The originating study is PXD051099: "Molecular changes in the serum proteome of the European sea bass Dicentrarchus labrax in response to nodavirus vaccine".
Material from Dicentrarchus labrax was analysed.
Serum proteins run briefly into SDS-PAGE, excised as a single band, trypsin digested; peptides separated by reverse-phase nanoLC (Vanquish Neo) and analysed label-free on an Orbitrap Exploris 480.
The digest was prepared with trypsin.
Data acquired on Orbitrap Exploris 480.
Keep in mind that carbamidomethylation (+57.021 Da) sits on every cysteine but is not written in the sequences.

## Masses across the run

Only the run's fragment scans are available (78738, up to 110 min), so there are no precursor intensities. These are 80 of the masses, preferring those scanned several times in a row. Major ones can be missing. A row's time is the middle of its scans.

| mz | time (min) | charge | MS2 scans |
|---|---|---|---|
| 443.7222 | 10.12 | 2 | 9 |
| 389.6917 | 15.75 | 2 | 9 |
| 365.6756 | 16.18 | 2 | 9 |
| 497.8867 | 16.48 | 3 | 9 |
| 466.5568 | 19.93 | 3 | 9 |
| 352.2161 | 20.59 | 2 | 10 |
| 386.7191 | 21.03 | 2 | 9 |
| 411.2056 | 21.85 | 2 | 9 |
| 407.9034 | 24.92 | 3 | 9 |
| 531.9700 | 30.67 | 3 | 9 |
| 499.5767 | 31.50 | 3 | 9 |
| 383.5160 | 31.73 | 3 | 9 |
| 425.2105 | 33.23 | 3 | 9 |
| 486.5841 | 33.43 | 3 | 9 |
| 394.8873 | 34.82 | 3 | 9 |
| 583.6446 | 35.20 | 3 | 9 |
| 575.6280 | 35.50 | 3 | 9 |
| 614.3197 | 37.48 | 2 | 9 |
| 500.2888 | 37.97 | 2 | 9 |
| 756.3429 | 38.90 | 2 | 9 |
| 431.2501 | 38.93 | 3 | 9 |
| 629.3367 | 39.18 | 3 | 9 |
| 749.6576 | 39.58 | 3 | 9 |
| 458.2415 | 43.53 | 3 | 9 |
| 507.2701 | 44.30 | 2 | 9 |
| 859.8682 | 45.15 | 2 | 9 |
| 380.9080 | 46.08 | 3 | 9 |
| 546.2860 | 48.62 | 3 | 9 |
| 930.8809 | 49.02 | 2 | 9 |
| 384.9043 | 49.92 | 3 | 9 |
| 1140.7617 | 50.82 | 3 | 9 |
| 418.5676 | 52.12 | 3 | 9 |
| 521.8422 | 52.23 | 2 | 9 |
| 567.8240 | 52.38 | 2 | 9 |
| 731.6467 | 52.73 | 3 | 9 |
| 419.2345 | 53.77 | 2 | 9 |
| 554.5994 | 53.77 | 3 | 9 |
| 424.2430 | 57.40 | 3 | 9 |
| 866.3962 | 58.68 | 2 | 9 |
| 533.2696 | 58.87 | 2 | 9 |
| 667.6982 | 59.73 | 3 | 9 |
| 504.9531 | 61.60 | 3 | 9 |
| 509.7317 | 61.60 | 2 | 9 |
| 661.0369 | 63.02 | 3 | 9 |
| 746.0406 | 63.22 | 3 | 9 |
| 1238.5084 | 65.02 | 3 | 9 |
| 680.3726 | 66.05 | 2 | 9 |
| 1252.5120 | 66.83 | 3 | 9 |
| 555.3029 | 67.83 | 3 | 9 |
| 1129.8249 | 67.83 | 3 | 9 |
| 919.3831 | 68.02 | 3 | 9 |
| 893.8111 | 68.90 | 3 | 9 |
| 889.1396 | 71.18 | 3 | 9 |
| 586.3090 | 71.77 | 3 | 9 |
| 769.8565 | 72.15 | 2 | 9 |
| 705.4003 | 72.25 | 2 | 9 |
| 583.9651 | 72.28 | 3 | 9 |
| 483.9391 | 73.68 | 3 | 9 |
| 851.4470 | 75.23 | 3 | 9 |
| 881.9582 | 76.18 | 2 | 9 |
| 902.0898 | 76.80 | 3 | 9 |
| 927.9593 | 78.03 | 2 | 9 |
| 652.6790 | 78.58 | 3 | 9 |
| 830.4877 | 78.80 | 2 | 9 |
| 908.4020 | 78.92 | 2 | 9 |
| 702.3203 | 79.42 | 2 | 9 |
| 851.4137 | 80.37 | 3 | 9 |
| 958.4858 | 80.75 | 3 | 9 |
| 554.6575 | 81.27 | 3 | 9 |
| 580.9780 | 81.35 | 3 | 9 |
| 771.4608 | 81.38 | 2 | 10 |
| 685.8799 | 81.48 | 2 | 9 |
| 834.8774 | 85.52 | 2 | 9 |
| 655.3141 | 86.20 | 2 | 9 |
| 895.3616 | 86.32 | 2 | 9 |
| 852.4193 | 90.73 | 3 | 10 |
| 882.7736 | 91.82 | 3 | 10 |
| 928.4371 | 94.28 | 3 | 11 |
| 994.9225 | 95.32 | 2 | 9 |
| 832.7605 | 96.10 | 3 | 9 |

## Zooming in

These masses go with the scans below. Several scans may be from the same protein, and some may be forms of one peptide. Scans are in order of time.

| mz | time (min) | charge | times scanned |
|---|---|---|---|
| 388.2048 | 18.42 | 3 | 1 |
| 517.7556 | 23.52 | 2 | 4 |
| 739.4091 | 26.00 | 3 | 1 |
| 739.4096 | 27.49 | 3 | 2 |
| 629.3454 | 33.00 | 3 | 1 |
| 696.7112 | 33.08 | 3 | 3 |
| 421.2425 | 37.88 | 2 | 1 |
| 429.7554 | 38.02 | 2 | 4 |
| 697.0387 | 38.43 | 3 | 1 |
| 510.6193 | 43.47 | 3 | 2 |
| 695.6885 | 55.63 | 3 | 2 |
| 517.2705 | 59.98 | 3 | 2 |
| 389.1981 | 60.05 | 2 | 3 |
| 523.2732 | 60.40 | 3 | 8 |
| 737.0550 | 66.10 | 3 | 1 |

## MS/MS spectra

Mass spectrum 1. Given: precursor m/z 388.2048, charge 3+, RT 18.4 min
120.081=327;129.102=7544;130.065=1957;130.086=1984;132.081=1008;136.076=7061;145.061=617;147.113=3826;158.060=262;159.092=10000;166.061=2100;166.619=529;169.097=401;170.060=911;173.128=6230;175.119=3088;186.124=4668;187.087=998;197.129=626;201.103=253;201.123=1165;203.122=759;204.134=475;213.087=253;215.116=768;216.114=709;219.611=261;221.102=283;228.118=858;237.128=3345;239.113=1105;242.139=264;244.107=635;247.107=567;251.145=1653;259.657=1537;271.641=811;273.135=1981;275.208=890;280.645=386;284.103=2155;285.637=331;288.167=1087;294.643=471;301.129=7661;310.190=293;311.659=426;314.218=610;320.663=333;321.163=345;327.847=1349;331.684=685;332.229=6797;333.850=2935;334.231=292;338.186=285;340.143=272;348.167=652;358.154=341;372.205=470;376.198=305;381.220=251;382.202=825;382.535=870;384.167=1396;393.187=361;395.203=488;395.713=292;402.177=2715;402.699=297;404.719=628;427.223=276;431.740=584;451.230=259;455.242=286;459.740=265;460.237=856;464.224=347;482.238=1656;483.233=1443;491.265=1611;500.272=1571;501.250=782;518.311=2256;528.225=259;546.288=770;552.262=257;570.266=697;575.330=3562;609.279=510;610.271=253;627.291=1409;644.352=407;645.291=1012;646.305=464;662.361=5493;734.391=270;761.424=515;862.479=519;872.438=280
Annotated peaks:
| m/z | ion |
|---|---|
| 147.11 | y1 +K |
| 275.21 | y2 +K |
| 332.23 | y3 +G |
| 166.62 | y3 2+ |
| 518.31 | y4 +W |
| 259.66 | y4 2+ |
| 575.33 | y5 +G |
| 288.17 | y5 2+ |
| 662.36 | y6 +S |
| 331.68 | y6 2+ |
| 761.42 | y7 +V |
| 381.22 | y7 2+ |
| 862.48 | y8 +T |
| 431.74 | y8 2+ |
| 500.27 | y9 2+ +H |
| 333.85 | y9 3+ |
| 301.13 | b2 +YH |
| 402.18 | b3 +T |
| 501.25 | b4 +V |
| 294.64 | b5 2+ +S |
| 645.29 | b6 +G |
| 129.10 | y1-H2O |
| 130.09 | y1-NH3 |
| 314.22 | y3-H2O |
| 251.15 | y4-NH3 2+ |
| 644.35 | y6-H2O |
| 491.27 | y9-H2O 2+ |
| 384.17 | b3-H2O |
| 483.23 | b4-H2O |
| 570.27 | b5-H2O |
| 285.64 | b5-H2O 2+ |
| 627.29 | b6-H2O |
| 273.14 | a2 |
| 382.20 | prec-H2O 3+ |
| 145.06 | internal SG |
| 173.13 | internal TV-CO |
| 186.12 | internal GK |
| 201.12 | internal TV |
| 216.11 | internal GW-CO |
| 221.10 | internal HT-H2O |
| 239.11 | internal HT |
| 244.11 | internal GW |
| 372.21 | internal WGK |
| 136.08 | Y immonium |
| 159.09 | W immonium |
| 382.54 | prec-H2O 3+ 13C |
Best candidate: YHTVSGWGKK
Estimated confidence: very strong, 99%
Next best: none

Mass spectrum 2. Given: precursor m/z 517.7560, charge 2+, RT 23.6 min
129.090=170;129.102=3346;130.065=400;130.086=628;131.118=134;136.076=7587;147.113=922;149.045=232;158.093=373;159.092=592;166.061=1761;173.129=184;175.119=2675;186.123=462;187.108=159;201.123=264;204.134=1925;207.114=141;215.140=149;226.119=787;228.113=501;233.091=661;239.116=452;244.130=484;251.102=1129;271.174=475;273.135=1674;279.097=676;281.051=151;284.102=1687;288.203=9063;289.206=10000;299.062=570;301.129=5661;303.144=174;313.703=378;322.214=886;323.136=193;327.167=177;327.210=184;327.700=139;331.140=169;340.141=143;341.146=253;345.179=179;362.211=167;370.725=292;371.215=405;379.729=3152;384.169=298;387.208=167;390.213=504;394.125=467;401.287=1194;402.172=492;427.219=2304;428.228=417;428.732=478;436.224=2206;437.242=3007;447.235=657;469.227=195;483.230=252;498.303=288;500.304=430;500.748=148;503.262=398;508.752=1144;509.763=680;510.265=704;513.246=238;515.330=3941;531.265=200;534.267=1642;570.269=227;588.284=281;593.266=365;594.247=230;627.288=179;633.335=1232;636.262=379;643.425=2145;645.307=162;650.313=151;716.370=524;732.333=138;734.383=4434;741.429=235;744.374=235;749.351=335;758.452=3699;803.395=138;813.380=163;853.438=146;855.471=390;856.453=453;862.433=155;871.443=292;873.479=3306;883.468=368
Relative to scan 1, this peptide measures about 128.10 Da lighter. Recurring here: scan 1's b2 and y1. Moved by the same mass: that scan's y3 to 204.13 (y2 here), y4 to 390.21 (y3 here), y5 to 447.24 (y4 here), y6 to 534.27 (y5 here), y7 to 633.34 (y6 here).
Annotated peaks:
| m/z | ion |
|---|---|
| 147.11 | y1 +K |
| 204.13 | y2 +G |
| 390.21 | y3 +W |
| 447.24 | y4 +G |
| 534.27 | y5 +S |
| 633.34 | y6 +V |
| 734.38 | y7 +T |
| 871.44 | y8 +H |
| 436.22 | y8 2+ |
| 301.13 | b2 +YH |
| 129.10 | y1-H2O |
| 130.09 | y1-NH3 |
| 186.12 | y2-H2O |
| 187.11 | y2-NH3 |
| 716.37 | y7-H2O |
| 853.44 | y8-H2O |
| 427.22 | y8-H2O 2+ |
| 384.17 | b3-H2O |
| 483.23 | b4-H2O |
| 570.27 | b5-H2O |
| 627.29 | b6-H2O |
| 273.14 | a2 |
| 508.75 | prec-H2O 2+ |
| 226.12 | internal VSG-H2O |
| 244.13 | internal VSG |
| 331.14 | internal SGW |
| 345.18 | internal TVSG |
| 136.08 | Y immonium |
| 159.09 | W immonium |
Best candidate: YHTVSGWGK
Estimated confidence: very strong, 99%
Next best: none

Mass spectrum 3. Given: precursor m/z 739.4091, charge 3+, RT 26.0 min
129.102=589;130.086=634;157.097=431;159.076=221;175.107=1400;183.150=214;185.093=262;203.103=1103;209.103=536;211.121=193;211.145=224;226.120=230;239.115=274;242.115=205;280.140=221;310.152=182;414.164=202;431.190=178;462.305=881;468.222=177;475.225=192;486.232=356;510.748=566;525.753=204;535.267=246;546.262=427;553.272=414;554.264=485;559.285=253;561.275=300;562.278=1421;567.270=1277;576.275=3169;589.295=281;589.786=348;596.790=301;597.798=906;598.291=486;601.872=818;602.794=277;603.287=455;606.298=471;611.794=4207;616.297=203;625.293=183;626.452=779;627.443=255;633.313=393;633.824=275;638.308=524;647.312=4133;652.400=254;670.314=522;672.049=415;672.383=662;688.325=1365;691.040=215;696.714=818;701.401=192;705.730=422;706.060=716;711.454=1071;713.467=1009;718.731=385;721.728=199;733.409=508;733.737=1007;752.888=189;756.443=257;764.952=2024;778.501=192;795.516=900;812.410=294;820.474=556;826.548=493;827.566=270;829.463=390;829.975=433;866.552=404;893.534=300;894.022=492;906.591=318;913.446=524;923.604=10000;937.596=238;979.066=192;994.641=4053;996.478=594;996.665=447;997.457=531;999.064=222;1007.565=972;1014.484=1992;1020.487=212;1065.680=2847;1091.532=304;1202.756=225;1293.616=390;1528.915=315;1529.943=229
Annotated peaks:
| m/z | ion |
|---|---|
| 713.47 | y6 |
| 826.55 | y7 +L |
| 923.60 | y8 +P |
| 462.31 | y8 2+ |
| 994.64 | y9 +A |
| 1065.68 | y10 +A |
| 601.87 | y11 2+ +H |
| 652.40 | y12 2+ +T |
| 764.95 | y15 2+ +PGA |
| 1007.57 | y20 2+ |
| 672.05 | y20 3+ |
| 705.73 | y21 3+ +T |
| 203.10 | b2 +TT |
| 431.19 | b5 +GGN |
| 559.29 | b6 +K |
| 688.33 | b7 +E |
| 913.45 | b10 +PGA |
| 1014.48 | b11 +T |
| 576.28 | b12 2+ +H |
| 611.79 | b13 2+ +A |
| 1293.62 | b14 +A |
| 647.31 | b14 2+ |
| 129.10 | y1-H2O |
| 130.09 | y1-NH3 |
| 756.44 | y15-NH3 2+ |
| 820.47 | y16-H2O 2+ |
| 185.09 | b2-H2O |
| 242.12 | b3-H2O |
| 414.16 | b5-NH3 |
| 670.31 | b7-H2O |
| 996.48 | b11-H2O |
| 997.46 | b11-NH3 |
| 567.27 | b12-H2O 2+ |
| 602.79 | b13-H2O 2+ |
| 603.29 | b13-NH3 2+ |
| 638.31 | b14-H2O 2+ |
| 175.11 | a2 |
| 733.41 | prec-H2O 3+ |
| 733.74 | prec-NH3 3+ |
| 159.08 | internal TG |
| 183.15 | internal PL-CO |
| 209.10 | internal HA |
| 211.12 | internal TH-CO |
| 211.15 | internal PL |
| 226.12 | internal PGA |
| 239.12 | internal TH |
| 280.14 | internal HAA |
| 310.15 | internal ATH |
| 672.38 | y20 3+ 13C |
| 706.06 | y21 3+ 13C |
Best candidate: TTGGNKEPGATHAAPLSPILRK
Estimated confidence: very strong, 99%
Next best: none

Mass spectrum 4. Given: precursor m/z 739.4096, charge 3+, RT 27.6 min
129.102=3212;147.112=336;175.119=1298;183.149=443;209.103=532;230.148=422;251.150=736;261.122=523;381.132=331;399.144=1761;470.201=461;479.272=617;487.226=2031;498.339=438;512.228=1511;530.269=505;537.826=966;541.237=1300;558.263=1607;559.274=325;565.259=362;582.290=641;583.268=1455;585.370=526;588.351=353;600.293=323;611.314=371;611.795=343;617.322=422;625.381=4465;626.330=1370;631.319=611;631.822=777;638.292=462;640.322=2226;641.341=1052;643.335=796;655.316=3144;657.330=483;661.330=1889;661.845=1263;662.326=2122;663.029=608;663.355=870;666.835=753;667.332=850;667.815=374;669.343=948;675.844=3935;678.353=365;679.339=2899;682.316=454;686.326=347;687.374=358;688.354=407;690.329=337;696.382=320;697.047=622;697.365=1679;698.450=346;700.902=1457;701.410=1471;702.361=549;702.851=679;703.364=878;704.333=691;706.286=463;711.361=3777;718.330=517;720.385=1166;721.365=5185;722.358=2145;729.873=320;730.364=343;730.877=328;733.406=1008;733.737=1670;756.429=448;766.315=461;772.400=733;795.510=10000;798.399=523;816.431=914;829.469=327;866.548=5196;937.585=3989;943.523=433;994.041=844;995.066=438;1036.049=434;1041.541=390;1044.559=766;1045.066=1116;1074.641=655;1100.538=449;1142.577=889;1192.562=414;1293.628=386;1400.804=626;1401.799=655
Annotated peaks:
| m/z | ion |
|---|---|
| 175.12 | y1 +R |
| 498.34 | y4 +PIL |
| 585.37 | y5 +S |
| 698.45 | y6 +L |
| 795.51 | y7 +P |
| 866.55 | y8 +A |
| 937.59 | y9 +A |
| 1074.64 | y10 +H |
| 537.83 | y10 2+ |
| 588.35 | y11 2+ +T |
| 1400.80 | y14 +PGA |
| 700.90 | y14 2+ |
| 829.47 | y16 2+ +KE |
| 943.52 | y19 2+ +GGN |
| 994.04 | y20 2+ +T |
| 663.03 | y20 3+ |
| 1044.56 | y21 2+ +T |
| 230.15 | b2 +KT |
| 559.27 | b6 |
| 687.37 | b7 +K |
| 816.43 | b8 +E |
| 1041.54 | b11 +PGA |
| 1142.58 | b12 +T |
| 640.32 | b13 2+ +H |
| 675.84 | b14 2+ +A |
| 711.36 | b15 2+ +A |
| 756.43 | y15-H2O 2+ |
| 1036.05 | y21-NH3 2+ |
| 798.40 | b8-H2O |
| 631.32 | b13-H2O 2+ |
| 631.82 | b13-NH3 2+ |
| 666.84 | b14-H2O 2+ |
| 667.33 | b14-NH3 2+ |
| 702.36 | b15-H2O 2+ |
| 702.85 | b15-NH3 2+ |
| 733.41 | prec-H2O 3+ |
| 733.74 | prec-NH3 3+ |
| 209.10 | internal HA |
| 701.41 | y14 2+ 13C |
| 1045.07 | y21 2+ 13C |
| 1401.80 | y14 13C |
Best candidate: KTTGGNKEPGATHAAPLSPILR
Estimated confidence: very strong, 99%
Next best: none

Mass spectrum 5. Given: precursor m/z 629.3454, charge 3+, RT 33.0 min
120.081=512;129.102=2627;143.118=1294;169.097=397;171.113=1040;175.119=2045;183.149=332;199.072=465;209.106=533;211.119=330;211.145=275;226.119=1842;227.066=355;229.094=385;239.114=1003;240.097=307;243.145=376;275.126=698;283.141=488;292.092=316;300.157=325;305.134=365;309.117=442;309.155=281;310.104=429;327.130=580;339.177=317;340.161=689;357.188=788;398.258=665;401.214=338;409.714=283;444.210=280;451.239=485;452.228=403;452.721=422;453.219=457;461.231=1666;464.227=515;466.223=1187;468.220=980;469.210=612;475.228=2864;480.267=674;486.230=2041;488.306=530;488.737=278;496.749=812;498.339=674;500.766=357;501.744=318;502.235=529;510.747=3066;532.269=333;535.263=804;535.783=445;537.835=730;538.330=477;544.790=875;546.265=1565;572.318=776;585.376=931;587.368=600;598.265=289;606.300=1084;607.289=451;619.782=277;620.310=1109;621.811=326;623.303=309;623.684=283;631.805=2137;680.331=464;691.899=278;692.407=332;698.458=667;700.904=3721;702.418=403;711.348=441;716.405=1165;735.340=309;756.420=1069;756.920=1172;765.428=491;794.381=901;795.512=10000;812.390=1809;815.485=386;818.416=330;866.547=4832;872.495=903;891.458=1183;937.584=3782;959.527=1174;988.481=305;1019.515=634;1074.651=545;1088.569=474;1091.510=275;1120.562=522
Against scan 4, this peptide measures about 330.19 Da lighter. The peaks in common include scan 4's y4, y5, y6, y7, y8, y9, y10 and y14 2+. Moved by the same mass, divided by the ion's charge: scan 4's b7 to 357.19 (b4 here), b8 to 486.23 (b5 here), b11 to 711.35 (b8 here), b12 to 812.39 (b9 here), b13 2+ to 475.23 (b10 2+ here).
Annotated peaks:
| m/z | ion |
|---|---|
| 175.12 | y1 +R |
| 498.34 | y4 +PIL |
| 585.38 | y5 +S |
| 698.46 | y6 +L |
| 795.51 | y7 +P |
| 398.26 | y7 2+ |
| 866.55 | y8 +A |
| 937.58 | y9 +A |
| 1074.65 | y10 +H |
| 700.90 | y14 2+ |
| 765.43 | y15 2+ +E |
| 229.09 | b3 +GGN |
| 357.19 | b4 +K |
| 486.23 | b5 +E |
| 711.35 | b8 +PGA |
| 812.39 | b9 +T |
| 475.23 | b10 2+ +H |
| 510.75 | b11 2+ +A |
| 546.27 | b12 2+ +A |
| 691.90 | y14-H2O 2+ |
| 756.42 | y15-H2O 2+ |
| 756.92 | y15-NH3 2+ |
| 339.18 | b4-H2O |
| 340.16 | b4-NH3 |
| 468.22 | b5-H2O |
| 283.14 | b6-H2O 2+ |
| 794.38 | b9-H2O |
| 466.22 | b10-H2O 2+ |
| 501.74 | b11-H2O 2+ |
| 502.24 | b11-NH3 2+ |
| 169.10 | internal AP |
| 183.15 | internal PL-CO |
| 211.12 | internal TH-CO |
| 211.15 | internal PL |
| 226.12 | internal PGA |
| 239.11 | internal TH |
| 243.15 | internal NK |
| 464.23 | internal PGATH |
| 535.26 | internal PGATHA |
| 692.41 | y14-H2O 2+ 13C |
Best candidate: GGNKEPGATHAAPLSPILR
Estimated confidence: very strong, 99%
Next best: none

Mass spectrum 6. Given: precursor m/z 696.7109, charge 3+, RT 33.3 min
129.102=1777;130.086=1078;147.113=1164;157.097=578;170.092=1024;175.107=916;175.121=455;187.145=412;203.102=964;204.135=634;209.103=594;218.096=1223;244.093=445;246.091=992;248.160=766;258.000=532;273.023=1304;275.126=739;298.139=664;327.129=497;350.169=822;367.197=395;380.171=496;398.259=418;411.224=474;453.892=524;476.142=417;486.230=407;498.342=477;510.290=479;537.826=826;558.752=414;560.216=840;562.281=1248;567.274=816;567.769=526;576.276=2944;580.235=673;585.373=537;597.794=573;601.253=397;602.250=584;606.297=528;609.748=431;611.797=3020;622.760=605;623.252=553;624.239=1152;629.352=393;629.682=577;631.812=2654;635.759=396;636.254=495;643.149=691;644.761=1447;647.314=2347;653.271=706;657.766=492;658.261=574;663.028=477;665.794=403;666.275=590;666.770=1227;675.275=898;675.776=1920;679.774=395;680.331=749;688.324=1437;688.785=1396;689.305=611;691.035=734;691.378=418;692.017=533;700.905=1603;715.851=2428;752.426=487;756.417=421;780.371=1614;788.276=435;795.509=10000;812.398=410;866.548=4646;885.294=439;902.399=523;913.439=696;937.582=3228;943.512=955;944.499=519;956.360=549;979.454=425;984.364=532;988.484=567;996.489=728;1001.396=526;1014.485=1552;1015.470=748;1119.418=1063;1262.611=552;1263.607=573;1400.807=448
Relative to scan 3, this peptide measures about 128.09 Da lighter. Shared peaks include that scan's b2, b7, b10, b11, b12 2+, b13 2+ and b14 2+. Shifted by that mass, divided by the ion's charge: scan 3's y6 to 585.37 (y5 here), y8 to 795.51 (y7 here), y8 2+ to 398.26 (y7 2+ here), y9 to 866.55 (y8 here), y10 to 937.58 (y9 here).
Annotated peaks:
| m/z | ion |
|---|---|
| 175.12 | y1 +R |
| 498.34 | y4 +PIL |
| 585.37 | y5 +S |
| 795.51 | y7 +PL |
| 398.26 | y7 2+ |
| 866.55 | y8 +A |
| 937.58 | y9 +A |
| 537.83 | y10 2+ +H |
| 1400.81 | y14 |
| 700.91 | y14 2+ |
| 943.51 | y19 2+ |
| 629.35 | y19 3+ |
| 663.03 | y20 3+ +T |
| 203.10 | b2 +TT |
| 688.32 | b7 |
| 913.44 | b10 +PGA |
| 1014.49 | b11 +T |
| 576.28 | b12 2+ +H |
| 611.80 | b13 2+ +A |
| 647.31 | b14 2+ +A |
| 756.42 | y15-H2O 2+ |
| 567.27 | b12-H2O 2+ |
| 567.77 | b12-NH3 2+ |
| 175.11 | a2 |
| 691.04 | prec-NH3 3+ |
| 209.10 | internal HA |
| 629.68 | y19 3+ 13C |
Best candidate: TTGGNKEPGATHAAPLSPILR
Estimated confidence: very strong, 99%
Next best: none

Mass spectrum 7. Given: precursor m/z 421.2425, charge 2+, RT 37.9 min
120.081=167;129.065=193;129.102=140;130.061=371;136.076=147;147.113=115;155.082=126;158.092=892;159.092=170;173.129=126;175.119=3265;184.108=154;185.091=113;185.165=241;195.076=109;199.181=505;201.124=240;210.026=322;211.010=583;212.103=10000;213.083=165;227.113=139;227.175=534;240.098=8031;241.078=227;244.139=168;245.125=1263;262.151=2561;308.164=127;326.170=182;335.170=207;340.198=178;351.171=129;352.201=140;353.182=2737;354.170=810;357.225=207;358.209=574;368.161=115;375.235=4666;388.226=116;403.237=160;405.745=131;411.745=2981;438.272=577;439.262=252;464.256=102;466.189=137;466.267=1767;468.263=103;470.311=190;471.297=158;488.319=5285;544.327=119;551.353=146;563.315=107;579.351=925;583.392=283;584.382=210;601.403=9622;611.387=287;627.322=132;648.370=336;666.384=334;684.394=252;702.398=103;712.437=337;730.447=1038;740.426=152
Annotated peaks:
| m/z | ion |
|---|---|
| 175.12 | y1 +R |
| 262.15 | y2 +S |
| 375.24 | y3 +L |
| 488.32 | y4 +L |
| 601.40 | y5 +L |
| 730.45 | y6 +E |
| 354.17 | b3 +[Gln->pyro-Glu]-QEL |
| 158.09 | y1-NH3 |
| 244.14 | y2-H2O |
| 245.13 | y2-NH3 |
| 357.23 | y3-H2O |
| 358.21 | y3-NH3 |
| 470.31 | y4-H2O |
| 471.30 | y4-NH3 |
| 583.39 | y5-H2O |
| 584.38 | y5-NH3 |
| 712.44 | y6-H2O |
| 326.17 | a3 |
| 173.13 | internal LS-CO |
| 199.18 | internal LL-CO |
| 201.12 | internal LS |
| 227.18 | internal LL |
Best candidate: [Gln->pyro-Glu]-QELLLSR
Estimated confidence: very strong, 99%
Next best: none

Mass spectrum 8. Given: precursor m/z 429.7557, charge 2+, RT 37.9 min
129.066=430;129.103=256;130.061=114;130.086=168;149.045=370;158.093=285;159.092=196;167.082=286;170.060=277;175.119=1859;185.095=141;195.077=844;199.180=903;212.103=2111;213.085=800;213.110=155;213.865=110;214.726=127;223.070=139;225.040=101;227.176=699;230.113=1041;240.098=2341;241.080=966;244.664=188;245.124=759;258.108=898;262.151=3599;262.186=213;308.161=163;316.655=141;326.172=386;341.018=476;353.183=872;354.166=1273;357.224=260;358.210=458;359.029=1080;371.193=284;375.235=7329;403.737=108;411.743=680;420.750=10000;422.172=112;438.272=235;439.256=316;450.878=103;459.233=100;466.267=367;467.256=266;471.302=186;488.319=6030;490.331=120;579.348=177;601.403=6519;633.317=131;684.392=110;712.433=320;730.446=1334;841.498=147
Compared with scan 7, the neutral mass is about 17.03 Da heavier. Shared peaks include scan 7's y1, y2, y3, y4, y5 and y6. Moved by the same mass: that scan's b3 to 371.19.
Annotated peaks:
| m/z | ion |
|---|---|
| 175.12 | y1 +R |
| 262.15 | y2 +S |
| 375.24 | y3 +L |
| 488.32 | y4 +L |
| 244.66 | y4 2+ |
| 601.40 | y5 +L |
| 730.45 | y6 +E |
| 258.11 | b2 +QE |
| 371.19 | b3 +L |
| 684.39 | b6 +LLS |
| 158.09 | y1-NH3 |
| 245.12 | y2-NH3 |
| 357.22 | y3-H2O |
| 358.21 | y3-NH3 |
| 712.43 | y6-H2O |
| 240.10 | b2-H2O |
| 241.08 | b2-NH3 |
| 353.18 | b3-H2O |
| 354.17 | b3-NH3 |
| 466.27 | b4-H2O |
| 579.35 | b5-H2O |
| 230.11 | a2 |
| 420.75 | prec-H2O 2+ |
| 199.18 | internal LL-CO |
| 227.18 | internal LL |
Best candidate: QELLLSR
Estimated confidence: very strong, 99%
Next best: none

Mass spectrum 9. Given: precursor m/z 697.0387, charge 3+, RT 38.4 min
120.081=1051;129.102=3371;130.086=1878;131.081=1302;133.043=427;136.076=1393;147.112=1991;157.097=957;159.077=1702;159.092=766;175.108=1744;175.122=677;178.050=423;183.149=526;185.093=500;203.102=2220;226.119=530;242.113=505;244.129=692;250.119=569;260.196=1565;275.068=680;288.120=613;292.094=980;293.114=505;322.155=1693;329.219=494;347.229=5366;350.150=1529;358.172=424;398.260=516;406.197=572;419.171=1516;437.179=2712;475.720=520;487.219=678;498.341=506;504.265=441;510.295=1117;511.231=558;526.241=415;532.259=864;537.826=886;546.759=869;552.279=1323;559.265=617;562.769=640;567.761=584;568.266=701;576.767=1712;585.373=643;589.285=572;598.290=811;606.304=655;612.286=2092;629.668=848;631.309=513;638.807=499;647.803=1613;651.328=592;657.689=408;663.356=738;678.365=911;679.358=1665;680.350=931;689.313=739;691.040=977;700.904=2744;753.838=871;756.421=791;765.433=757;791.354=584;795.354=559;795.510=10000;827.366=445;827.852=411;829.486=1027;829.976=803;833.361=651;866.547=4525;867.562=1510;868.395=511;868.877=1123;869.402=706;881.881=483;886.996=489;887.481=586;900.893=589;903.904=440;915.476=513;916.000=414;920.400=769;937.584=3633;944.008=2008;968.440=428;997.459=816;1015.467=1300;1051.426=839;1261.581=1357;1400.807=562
Compared with scan 6, this peptide measures about 0.98 Da heavier. Shared peaks include that scan's y5, y7, y7 2+, y8, y9, y10 2+, y14 and y14 2+. Moved by the same mass, divided by the ion's charge: that scan's b7 to 689.31, b11 to 1015.47, b12 2+ to 576.77, b13 2+ to 612.29, b14 2+ to 647.80.
Annotated peaks:
| m/z | ion |
|---|---|
| 175.12 | y1 +R |
| 498.34 | y4 +PIL |
| 585.37 | y5 +S |
| 795.51 | y7 +PL |
| 398.26 | y7 2+ |
| 866.55 | y8 +A |
| 937.58 | y9 +A |
| 537.83 | y10 2+ +H |
| 1400.81 | y14 |
| 700.90 | y14 2+ |
| 765.43 | y15 2+ +E |
| 829.49 | y16 2+ +K |
| 887.00 | y17 2+ +N[Deamidated] |
| 944.01 | y19 2+ +GG |
| 663.36 | y20 3+ +T |
| 203.10 | b2 +TT |
| 689.31 | b7 |
| 1015.47 | b11 |
| 576.77 | b12 2+ +H |
| 612.29 | b13 2+ +A |
| 647.80 | b14 2+ +A |
| 756.42 | y15-H2O 2+ |
| 185.09 | b2-H2O |
| 242.11 | b3-H2O |
| 997.46 | b11-H2O |
| 567.76 | b12-H2O 2+ |
| 638.81 | b14-H2O 2+ |
| 175.11 | a2 |
| 691.04 | prec-H2O 3+ |
| 226.12 | internal PGA |
| 358.17 | internal GGN[Deamidated]K |
| 568.27 | b12-H2O 2+ 13C |
Best candidate: TTGGN[Deamidated]KEPGATHAAPLSPILR
Estimated confidence: strong, 95%
Next best: none

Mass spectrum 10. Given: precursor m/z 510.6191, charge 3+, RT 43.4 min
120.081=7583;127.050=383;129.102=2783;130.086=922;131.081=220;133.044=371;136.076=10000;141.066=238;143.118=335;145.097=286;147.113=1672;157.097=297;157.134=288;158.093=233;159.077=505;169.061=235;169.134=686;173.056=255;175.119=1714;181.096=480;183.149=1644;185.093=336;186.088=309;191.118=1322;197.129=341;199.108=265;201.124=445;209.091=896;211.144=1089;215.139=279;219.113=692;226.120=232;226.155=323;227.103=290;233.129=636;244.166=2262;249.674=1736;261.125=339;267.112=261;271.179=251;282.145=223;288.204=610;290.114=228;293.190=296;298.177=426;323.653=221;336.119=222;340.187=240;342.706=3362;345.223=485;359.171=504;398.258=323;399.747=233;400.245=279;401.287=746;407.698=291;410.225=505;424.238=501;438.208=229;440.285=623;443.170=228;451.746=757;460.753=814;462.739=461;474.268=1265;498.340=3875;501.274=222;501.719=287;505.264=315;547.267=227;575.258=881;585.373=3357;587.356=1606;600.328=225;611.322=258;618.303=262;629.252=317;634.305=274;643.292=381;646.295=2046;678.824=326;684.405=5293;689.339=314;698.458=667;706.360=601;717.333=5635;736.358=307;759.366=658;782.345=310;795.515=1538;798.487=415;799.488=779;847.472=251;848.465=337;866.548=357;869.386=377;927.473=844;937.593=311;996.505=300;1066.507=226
Relative to scan 5, this peptide measures about 356.18 Da lighter. The peaks in common include scan 5's y1, y4, y5, y6, y7, y7 2+, y8 and y9.
Annotated peaks:
| m/z | ion |
|---|---|
| 175.12 | y1 +R |
| 288.20 | y2 +L |
| 401.29 | y3 +I |
| 498.34 | y4 +P |
| 249.67 | y4 2+ |
| 585.37 | y5 +S |
| 293.19 | y5 2+ |
| 698.46 | y6 +L |
| 795.52 | y7 +P |
| 398.26 | y7 2+ |
| 866.55 | y8 +A |
| 937.59 | y9 +A |
| 227.10 | b2 +EP |
| 158.09 | y1-NH3 |
| 271.18 | y2-NH3 |
| 209.09 | b2-H2O |
| 575.26 | b6-H2O |
| 646.30 | b7-H2O |
| 323.65 | b7-H2O 2+ |
| 717.33 | b8-H2O |
| 359.17 | b8-H2O 2+ |
| 407.70 | b9-H2O 2+ |
| 927.47 | b10-H2O |
| 199.11 | a2 |
| 226.12 | internal PGA |
| 298.18 | internal PLS |
Best candidate: EPGATHAAPLSPILR
Estimated confidence: very strong, 99%
Next best: none

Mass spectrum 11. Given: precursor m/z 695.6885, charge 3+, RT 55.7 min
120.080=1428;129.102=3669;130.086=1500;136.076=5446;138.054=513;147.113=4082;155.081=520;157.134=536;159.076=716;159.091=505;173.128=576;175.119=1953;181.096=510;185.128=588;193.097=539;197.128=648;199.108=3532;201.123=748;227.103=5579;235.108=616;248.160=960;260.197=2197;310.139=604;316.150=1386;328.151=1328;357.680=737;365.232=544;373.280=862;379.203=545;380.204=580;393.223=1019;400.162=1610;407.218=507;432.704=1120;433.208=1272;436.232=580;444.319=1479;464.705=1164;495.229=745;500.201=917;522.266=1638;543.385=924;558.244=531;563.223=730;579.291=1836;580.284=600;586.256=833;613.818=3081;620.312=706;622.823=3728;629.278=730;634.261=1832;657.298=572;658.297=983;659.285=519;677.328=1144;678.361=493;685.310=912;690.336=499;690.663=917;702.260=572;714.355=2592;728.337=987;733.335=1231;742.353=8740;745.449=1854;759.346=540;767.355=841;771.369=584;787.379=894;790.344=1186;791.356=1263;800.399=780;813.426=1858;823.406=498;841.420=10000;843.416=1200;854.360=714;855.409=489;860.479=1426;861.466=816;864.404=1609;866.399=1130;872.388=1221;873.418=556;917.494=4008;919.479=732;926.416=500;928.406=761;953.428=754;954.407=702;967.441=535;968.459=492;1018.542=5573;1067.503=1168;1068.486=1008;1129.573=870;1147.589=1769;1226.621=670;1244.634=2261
Annotated peaks:
| m/z | ion |
|---|---|
| 147.11 | y1 +K |
| 260.20 | y2 +L |
| 373.28 | y3 +L |
| 444.32 | y4 +A |
| 543.39 | y5 +V |
| 745.45 | y7 +SD |
| 860.48 | y8 +D |
| 917.49 | y9 +G |
| 1018.54 | y10 +T |
| 1147.59 | y11 +E |
| 1244.63 | y12 +P |
| 622.82 | y12 2+ |
| 185.13 | b2 +AI |
| 393.22 | b4 +AH |
| 522.27 | b5 +E |
| 579.29 | b6 +G |
| 742.35 | b7 +Y |
| 841.42 | b8 +V |
| 1067.50 | b10 +PE |
| 129.10 | y1-H2O |
| 130.09 | y1-NH3 |
| 1129.57 | y11-H2O |
| 1226.62 | y12-H2O |
| 613.82 | y12-H2O 2+ |
| 823.41 | b8-H2O |
| 157.13 | a2 |
| 365.23 | a4 |
| 714.36 | a7 |
| 813.43 | a8 |
| 159.08 | internal TG |
| 197.13 | internal VP |
| 199.11 | internal PE-CO |
| 227.10 | internal PE |
| 310.14 | internal PET-H2O |
| 328.15 | internal PET |
| 500.20 | internal PETGD |
| 136.08 | Y immonium |
Best candidate: AIAHEGYVPETGDSDVALLK
Estimated confidence: very strong, 99%
Next best: none

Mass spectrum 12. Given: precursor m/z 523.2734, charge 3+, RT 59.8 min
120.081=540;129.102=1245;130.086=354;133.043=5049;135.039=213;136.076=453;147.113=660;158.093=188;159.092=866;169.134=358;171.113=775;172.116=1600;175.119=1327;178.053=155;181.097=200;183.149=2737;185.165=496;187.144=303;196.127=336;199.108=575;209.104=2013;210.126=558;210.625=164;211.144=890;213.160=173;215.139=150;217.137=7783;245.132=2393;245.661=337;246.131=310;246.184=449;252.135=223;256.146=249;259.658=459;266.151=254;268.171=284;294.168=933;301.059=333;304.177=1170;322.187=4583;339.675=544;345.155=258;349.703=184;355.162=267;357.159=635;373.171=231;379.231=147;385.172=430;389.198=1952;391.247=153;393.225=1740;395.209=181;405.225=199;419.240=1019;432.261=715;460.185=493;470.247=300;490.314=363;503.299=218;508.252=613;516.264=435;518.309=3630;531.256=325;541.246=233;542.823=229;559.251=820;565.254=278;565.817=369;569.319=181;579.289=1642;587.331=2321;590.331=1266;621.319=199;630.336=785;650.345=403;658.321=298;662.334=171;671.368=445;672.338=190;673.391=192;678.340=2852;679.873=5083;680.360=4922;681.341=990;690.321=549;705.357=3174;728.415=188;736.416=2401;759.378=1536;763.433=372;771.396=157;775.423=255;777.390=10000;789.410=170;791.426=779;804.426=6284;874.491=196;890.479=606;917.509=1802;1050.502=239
Annotated peaks:
| m/z | ion |
|---|---|
| 175.12 | y1 +R |
| 393.23 | y3 +FA |
| 508.25 | y4 +D |
| 579.29 | y5 +A |
| 777.39 | y7 +PT |
| 389.20 | y7 2+ |
| 890.48 | y8 +L |
| 1050.50 | y9 +C |
| 680.36 | y12 2+ +IPV |
| 209.10 | b2 +HA |
| 322.19 | b3 +I |
| 419.24 | b4 +P |
| 210.13 | b4 2+ |
| 518.31 | b5 +V |
| 259.66 | b5 2+ |
| 678.34 | b6 +C |
| 339.68 | b6 2+ |
| 791.43 | b7 +L |
| 158.09 | y1-NH3 |
| 759.38 | y7-H2O |
| 304.18 | b3-H2O |
| 391.25 | a4 |
| 490.31 | a5 |
| 650.35 | a6 |
| 763.43 | a7 |
| 357.16 | internal PVC |
| 385.17 | internal PTAD |
| 470.25 | internal IPVC |
| 120.08 | F immonium |
| 133.04 | C(cam) immonium |
Best candidate: HAIPVCLPTADFAR
Estimated confidence: very strong, 99%
Next best: none

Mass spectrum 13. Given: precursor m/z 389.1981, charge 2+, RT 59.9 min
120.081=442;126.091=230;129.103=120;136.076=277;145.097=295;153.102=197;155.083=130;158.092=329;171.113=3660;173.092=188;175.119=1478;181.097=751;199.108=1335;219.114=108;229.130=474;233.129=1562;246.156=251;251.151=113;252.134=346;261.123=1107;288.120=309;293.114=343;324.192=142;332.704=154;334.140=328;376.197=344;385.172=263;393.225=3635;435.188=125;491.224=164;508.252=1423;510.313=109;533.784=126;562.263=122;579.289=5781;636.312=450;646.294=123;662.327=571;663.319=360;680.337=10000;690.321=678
Relative to scan 12, the neutral mass is about 790.42 Da lighter. Shared peaks include scan 12's y1, y3, y4 and y5.
Annotated peaks:
| m/z | ion |
|---|---|
| 175.12 | y1 +R |
| 246.16 | y2 +A |
| 393.23 | y3 +F |
| 508.25 | y4 +D |
| 579.29 | y5 +A |
| 680.34 | y6 +T |
| 199.11 | b2 +PT |
| 385.17 | b4 +AD |
| 158.09 | y1-NH3 |
| 229.13 | y2-NH3 |
| 376.20 | y3-NH3 |
| 491.22 | y4-NH3 |
| 562.26 | y5-NH3 |
| 662.33 | y6-H2O |
| 181.10 | b2-H2O |
| 252.13 | b3-H2O |
| 171.11 | a2 |
| 145.10 | internal TA-CO |
| 155.08 | internal TA-H2O |
| 173.09 | internal TA |
| 219.11 | internal FA |
| 288.12 | internal TAD |
| 334.14 | internal ADF |
| 435.19 | internal TADF |
| 120.08 | F immonium |
Best candidate: PTADFAR
Estimated confidence: very strong, 99%
Next best: none

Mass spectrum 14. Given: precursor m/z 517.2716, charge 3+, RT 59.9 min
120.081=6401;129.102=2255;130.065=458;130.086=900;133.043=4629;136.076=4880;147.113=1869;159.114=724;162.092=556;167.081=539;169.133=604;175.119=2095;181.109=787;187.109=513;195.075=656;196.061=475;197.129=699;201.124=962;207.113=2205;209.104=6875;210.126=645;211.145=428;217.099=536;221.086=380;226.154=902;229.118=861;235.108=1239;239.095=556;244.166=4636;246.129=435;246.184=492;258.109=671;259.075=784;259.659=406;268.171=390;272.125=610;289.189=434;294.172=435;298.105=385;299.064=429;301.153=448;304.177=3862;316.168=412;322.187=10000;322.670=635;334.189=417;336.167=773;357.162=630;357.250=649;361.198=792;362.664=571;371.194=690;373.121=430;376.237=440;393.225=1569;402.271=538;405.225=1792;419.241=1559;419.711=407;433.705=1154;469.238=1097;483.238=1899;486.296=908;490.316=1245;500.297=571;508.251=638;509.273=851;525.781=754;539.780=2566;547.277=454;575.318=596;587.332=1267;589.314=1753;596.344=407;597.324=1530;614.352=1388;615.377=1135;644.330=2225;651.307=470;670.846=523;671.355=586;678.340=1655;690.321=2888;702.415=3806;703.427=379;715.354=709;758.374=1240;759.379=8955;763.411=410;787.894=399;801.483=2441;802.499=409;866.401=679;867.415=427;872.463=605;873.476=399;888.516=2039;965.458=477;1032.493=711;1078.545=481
Compared with scan 12, the neutral mass is about 18.01 Da lighter. Recurring here: that scan's b3, b4, b4 2+, b5 2+, b6, y1, y3 and y4. Moved by the same mass, divided by the ion's charge: scan 12's y7 to 759.38, y8 to 872.46, y9 to 1032.49, y12 2+ to 671.36.
Annotated peaks:
| m/z | ion |
|---|---|
| 175.12 | y1 +R |
| 393.23 | y3 +FA |
| 508.25 | y4 +D |
| 759.38 | y7 +PT[Dehydrated]A |
| 872.46 | y8 +L |
| 1032.49 | y9 +C |
| 671.36 | y12 2+ +IPV |
| 209.10 | b2 +HA |
| 322.19 | b3 +I |
| 419.24 | b4 +P |
| 210.13 | b4 2+ |
| 259.66 | b5 2+ +V |
| 678.34 | b6 +C |
| 304.18 | b3-H2O |
| 500.30 | b5-H2O |
| 181.11 | a2 |
| 357.16 | internal PVC |
| 120.08 | F immonium |
| 133.04 | C(cam) immonium |
Best candidate: HAIPVCLPT[Dehydrated]ADFAR
Estimated confidence: strong, 85%
Next best: none

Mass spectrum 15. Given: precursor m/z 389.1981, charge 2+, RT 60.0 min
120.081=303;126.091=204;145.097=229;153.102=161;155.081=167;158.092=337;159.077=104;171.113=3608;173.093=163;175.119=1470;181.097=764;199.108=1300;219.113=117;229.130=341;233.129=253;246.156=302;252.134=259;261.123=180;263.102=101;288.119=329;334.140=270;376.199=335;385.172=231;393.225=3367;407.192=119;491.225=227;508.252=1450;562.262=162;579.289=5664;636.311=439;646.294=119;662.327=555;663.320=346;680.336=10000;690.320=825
Same precursor as scan 13 and at about the same time. Recurring here: that scan's b2, b4, y1, y2, y3, y4, y5 and y6.
Annotated peaks:
| m/z | ion |
|---|---|
| 175.12 | y1 +R |
| 246.16 | y2 +A |
| 393.23 | y3 +F |
| 508.25 | y4 +D |
| 579.29 | y5 +A |
| 680.34 | y6 +T |
| 199.11 | b2 +PT |
| 385.17 | b4 +AD |
| 158.09 | y1-NH3 |
| 229.13 | y2-NH3 |
| 376.20 | y3-NH3 |
| 491.23 | y4-NH3 |
| 562.26 | y5-NH3 |
| 662.33 | y6-H2O |
| 181.10 | b2-H2O |
| 252.13 | b3-H2O |
| 171.11 | a2 |
| 145.10 | internal TA-CO |
| 155.08 | internal TA-H2O |
| 173.09 | internal TA |
| 219.11 | internal FA |
| 263.10 | internal DF |
| 288.12 | internal TAD |
| 334.14 | internal ADF |
| 120.08 | F immonium |
Best candidate: PTADFAR
Estimated confidence: very strong, 99%
Next best: none

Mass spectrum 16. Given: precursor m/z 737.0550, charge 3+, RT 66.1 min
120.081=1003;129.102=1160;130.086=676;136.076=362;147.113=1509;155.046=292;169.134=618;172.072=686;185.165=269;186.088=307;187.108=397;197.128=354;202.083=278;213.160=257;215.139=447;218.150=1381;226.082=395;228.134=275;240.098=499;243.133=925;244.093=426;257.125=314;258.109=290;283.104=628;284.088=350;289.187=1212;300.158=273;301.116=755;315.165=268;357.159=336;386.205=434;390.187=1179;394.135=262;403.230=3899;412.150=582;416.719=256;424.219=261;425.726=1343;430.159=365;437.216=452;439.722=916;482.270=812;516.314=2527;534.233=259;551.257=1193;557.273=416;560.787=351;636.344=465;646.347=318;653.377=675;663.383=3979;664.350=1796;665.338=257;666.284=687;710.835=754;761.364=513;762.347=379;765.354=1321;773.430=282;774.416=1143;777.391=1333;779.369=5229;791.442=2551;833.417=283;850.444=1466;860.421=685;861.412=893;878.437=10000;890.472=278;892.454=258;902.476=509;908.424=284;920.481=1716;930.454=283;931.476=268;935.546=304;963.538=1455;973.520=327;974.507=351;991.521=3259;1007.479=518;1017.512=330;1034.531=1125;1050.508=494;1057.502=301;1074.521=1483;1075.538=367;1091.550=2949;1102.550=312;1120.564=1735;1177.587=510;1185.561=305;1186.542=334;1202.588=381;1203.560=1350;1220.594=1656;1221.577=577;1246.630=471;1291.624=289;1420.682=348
Relative to scan 12, this peptide measures about 641.34 Da heavier. The peaks in common include scan 12's y7, y8 and y9. Moved by the same mass: scan 12's b2 to 850.44 (b8 here), b3 to 963.54 (b9 here).
Annotated peaks:
| m/z | ion |
|---|---|
| 777.39 | y7 |
| 890.47 | y8 +L |
| 1050.51 | y9 +C |
| 1246.63 | y11 +PV |
| 187.11 | b2 +SV |
| 850.44 | b8 |
| 425.73 | b8 2+ |
| 963.54 | b9 +I |
| 482.27 | b9 2+ |
| 833.42 | b8-NH3 |
| 416.72 | b8-H2O 2+ |
| 935.55 | a9 |
| 120.08 | F immonium |
Best candidate: SVALDRHAIPVCLPTADFAR
Estimated confidence: strong, 90%
Next best: none
Probable second peptide in the scan: LGEHNIDVLEGNEQFINAAK/3 at m/z 737.71, with y1 147.11, y2 218.15, y3 289.19, b3 300.16, y4 403.23, b4 437.22, y5 516.31, b5 551.26, y6 663.38, b7 779.37, y7 791.44, b8 878.44, y8 920.48, b9 991.52, y9 1034.53, y10 1091.55, b10 1120.56, b11 1177.59, y11 1220.59, b12 1291.62, b13 1420.68

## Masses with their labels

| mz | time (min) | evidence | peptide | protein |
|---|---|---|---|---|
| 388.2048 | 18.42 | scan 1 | YHTVSGWGKK | Coagulation factor VIIi (A0A8P4KKF0) |
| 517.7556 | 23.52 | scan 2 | YHTVSGWGK | Coagulation factor VIIi (A0A8P4KKF0) |
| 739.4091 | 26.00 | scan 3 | TTGGNKEPGATHAAPLSPILRK | Coagulation factor VIIi (A0A8P4KKF0) |
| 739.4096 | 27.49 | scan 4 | KTTGGNKEPGATHAAPLSPILR | Coagulation factor VIIi (A0A8P4KKF0) |
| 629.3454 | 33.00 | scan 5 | GGNKEPGATHAAPLSPILR | Coagulation factor VIIi (A0A8P4KKF0) |
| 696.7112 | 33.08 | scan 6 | TTGGNKEPGATHAAPLSPILR | Coagulation factor VIIi (A0A8P4KKF0) |
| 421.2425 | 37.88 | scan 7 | [Gln->pyro-Glu]-QELLLSR | Coagulation factor VIIi (A0A8P4KKF0) |
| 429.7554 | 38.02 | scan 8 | QELLLSR | Coagulation factor VIIi (A0A8P4KKF0) |
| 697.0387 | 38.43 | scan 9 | TTGGN[Deamidated]KEPGATHAAPLSPILR | Coagulation factor VIIi (A0A8P4KKF0) |
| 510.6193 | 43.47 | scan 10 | EPGATHAAPLSPILR | Coagulation factor VIIi (A0A8P4KKF0) |
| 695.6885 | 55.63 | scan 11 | AIAHEGYVPETGDSDVALLK | Coagulation factor VIIi (A0A8P4KKF0) |
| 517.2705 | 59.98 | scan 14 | HAIPVCLPT[Dehydrated]ADFAR | Coagulation factor VIIi (A0A8P4KKF0) |
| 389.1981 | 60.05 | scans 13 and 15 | PTADFAR | Coagulation factor VIIi (A0A8P4KKF0) |
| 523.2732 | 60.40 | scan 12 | HAIPVCLPTADFAR | Coagulation factor VIIi (A0A8P4KKF0) |
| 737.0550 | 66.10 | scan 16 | SVALDRHAIPVCLPTADFAR | Coagulation factor VIIi (A0A8P4KKF0) |

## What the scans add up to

- Scans 1, 2, 3, 4, 5, 6, 7, 8, 9, 10, 11, 12, 13, 14, 15 and 16: 12 peptides of Coagulation factor VIIi (A0A8P4KKF0). These scans cover residues 267-286 and 290-348 of its 460 residues.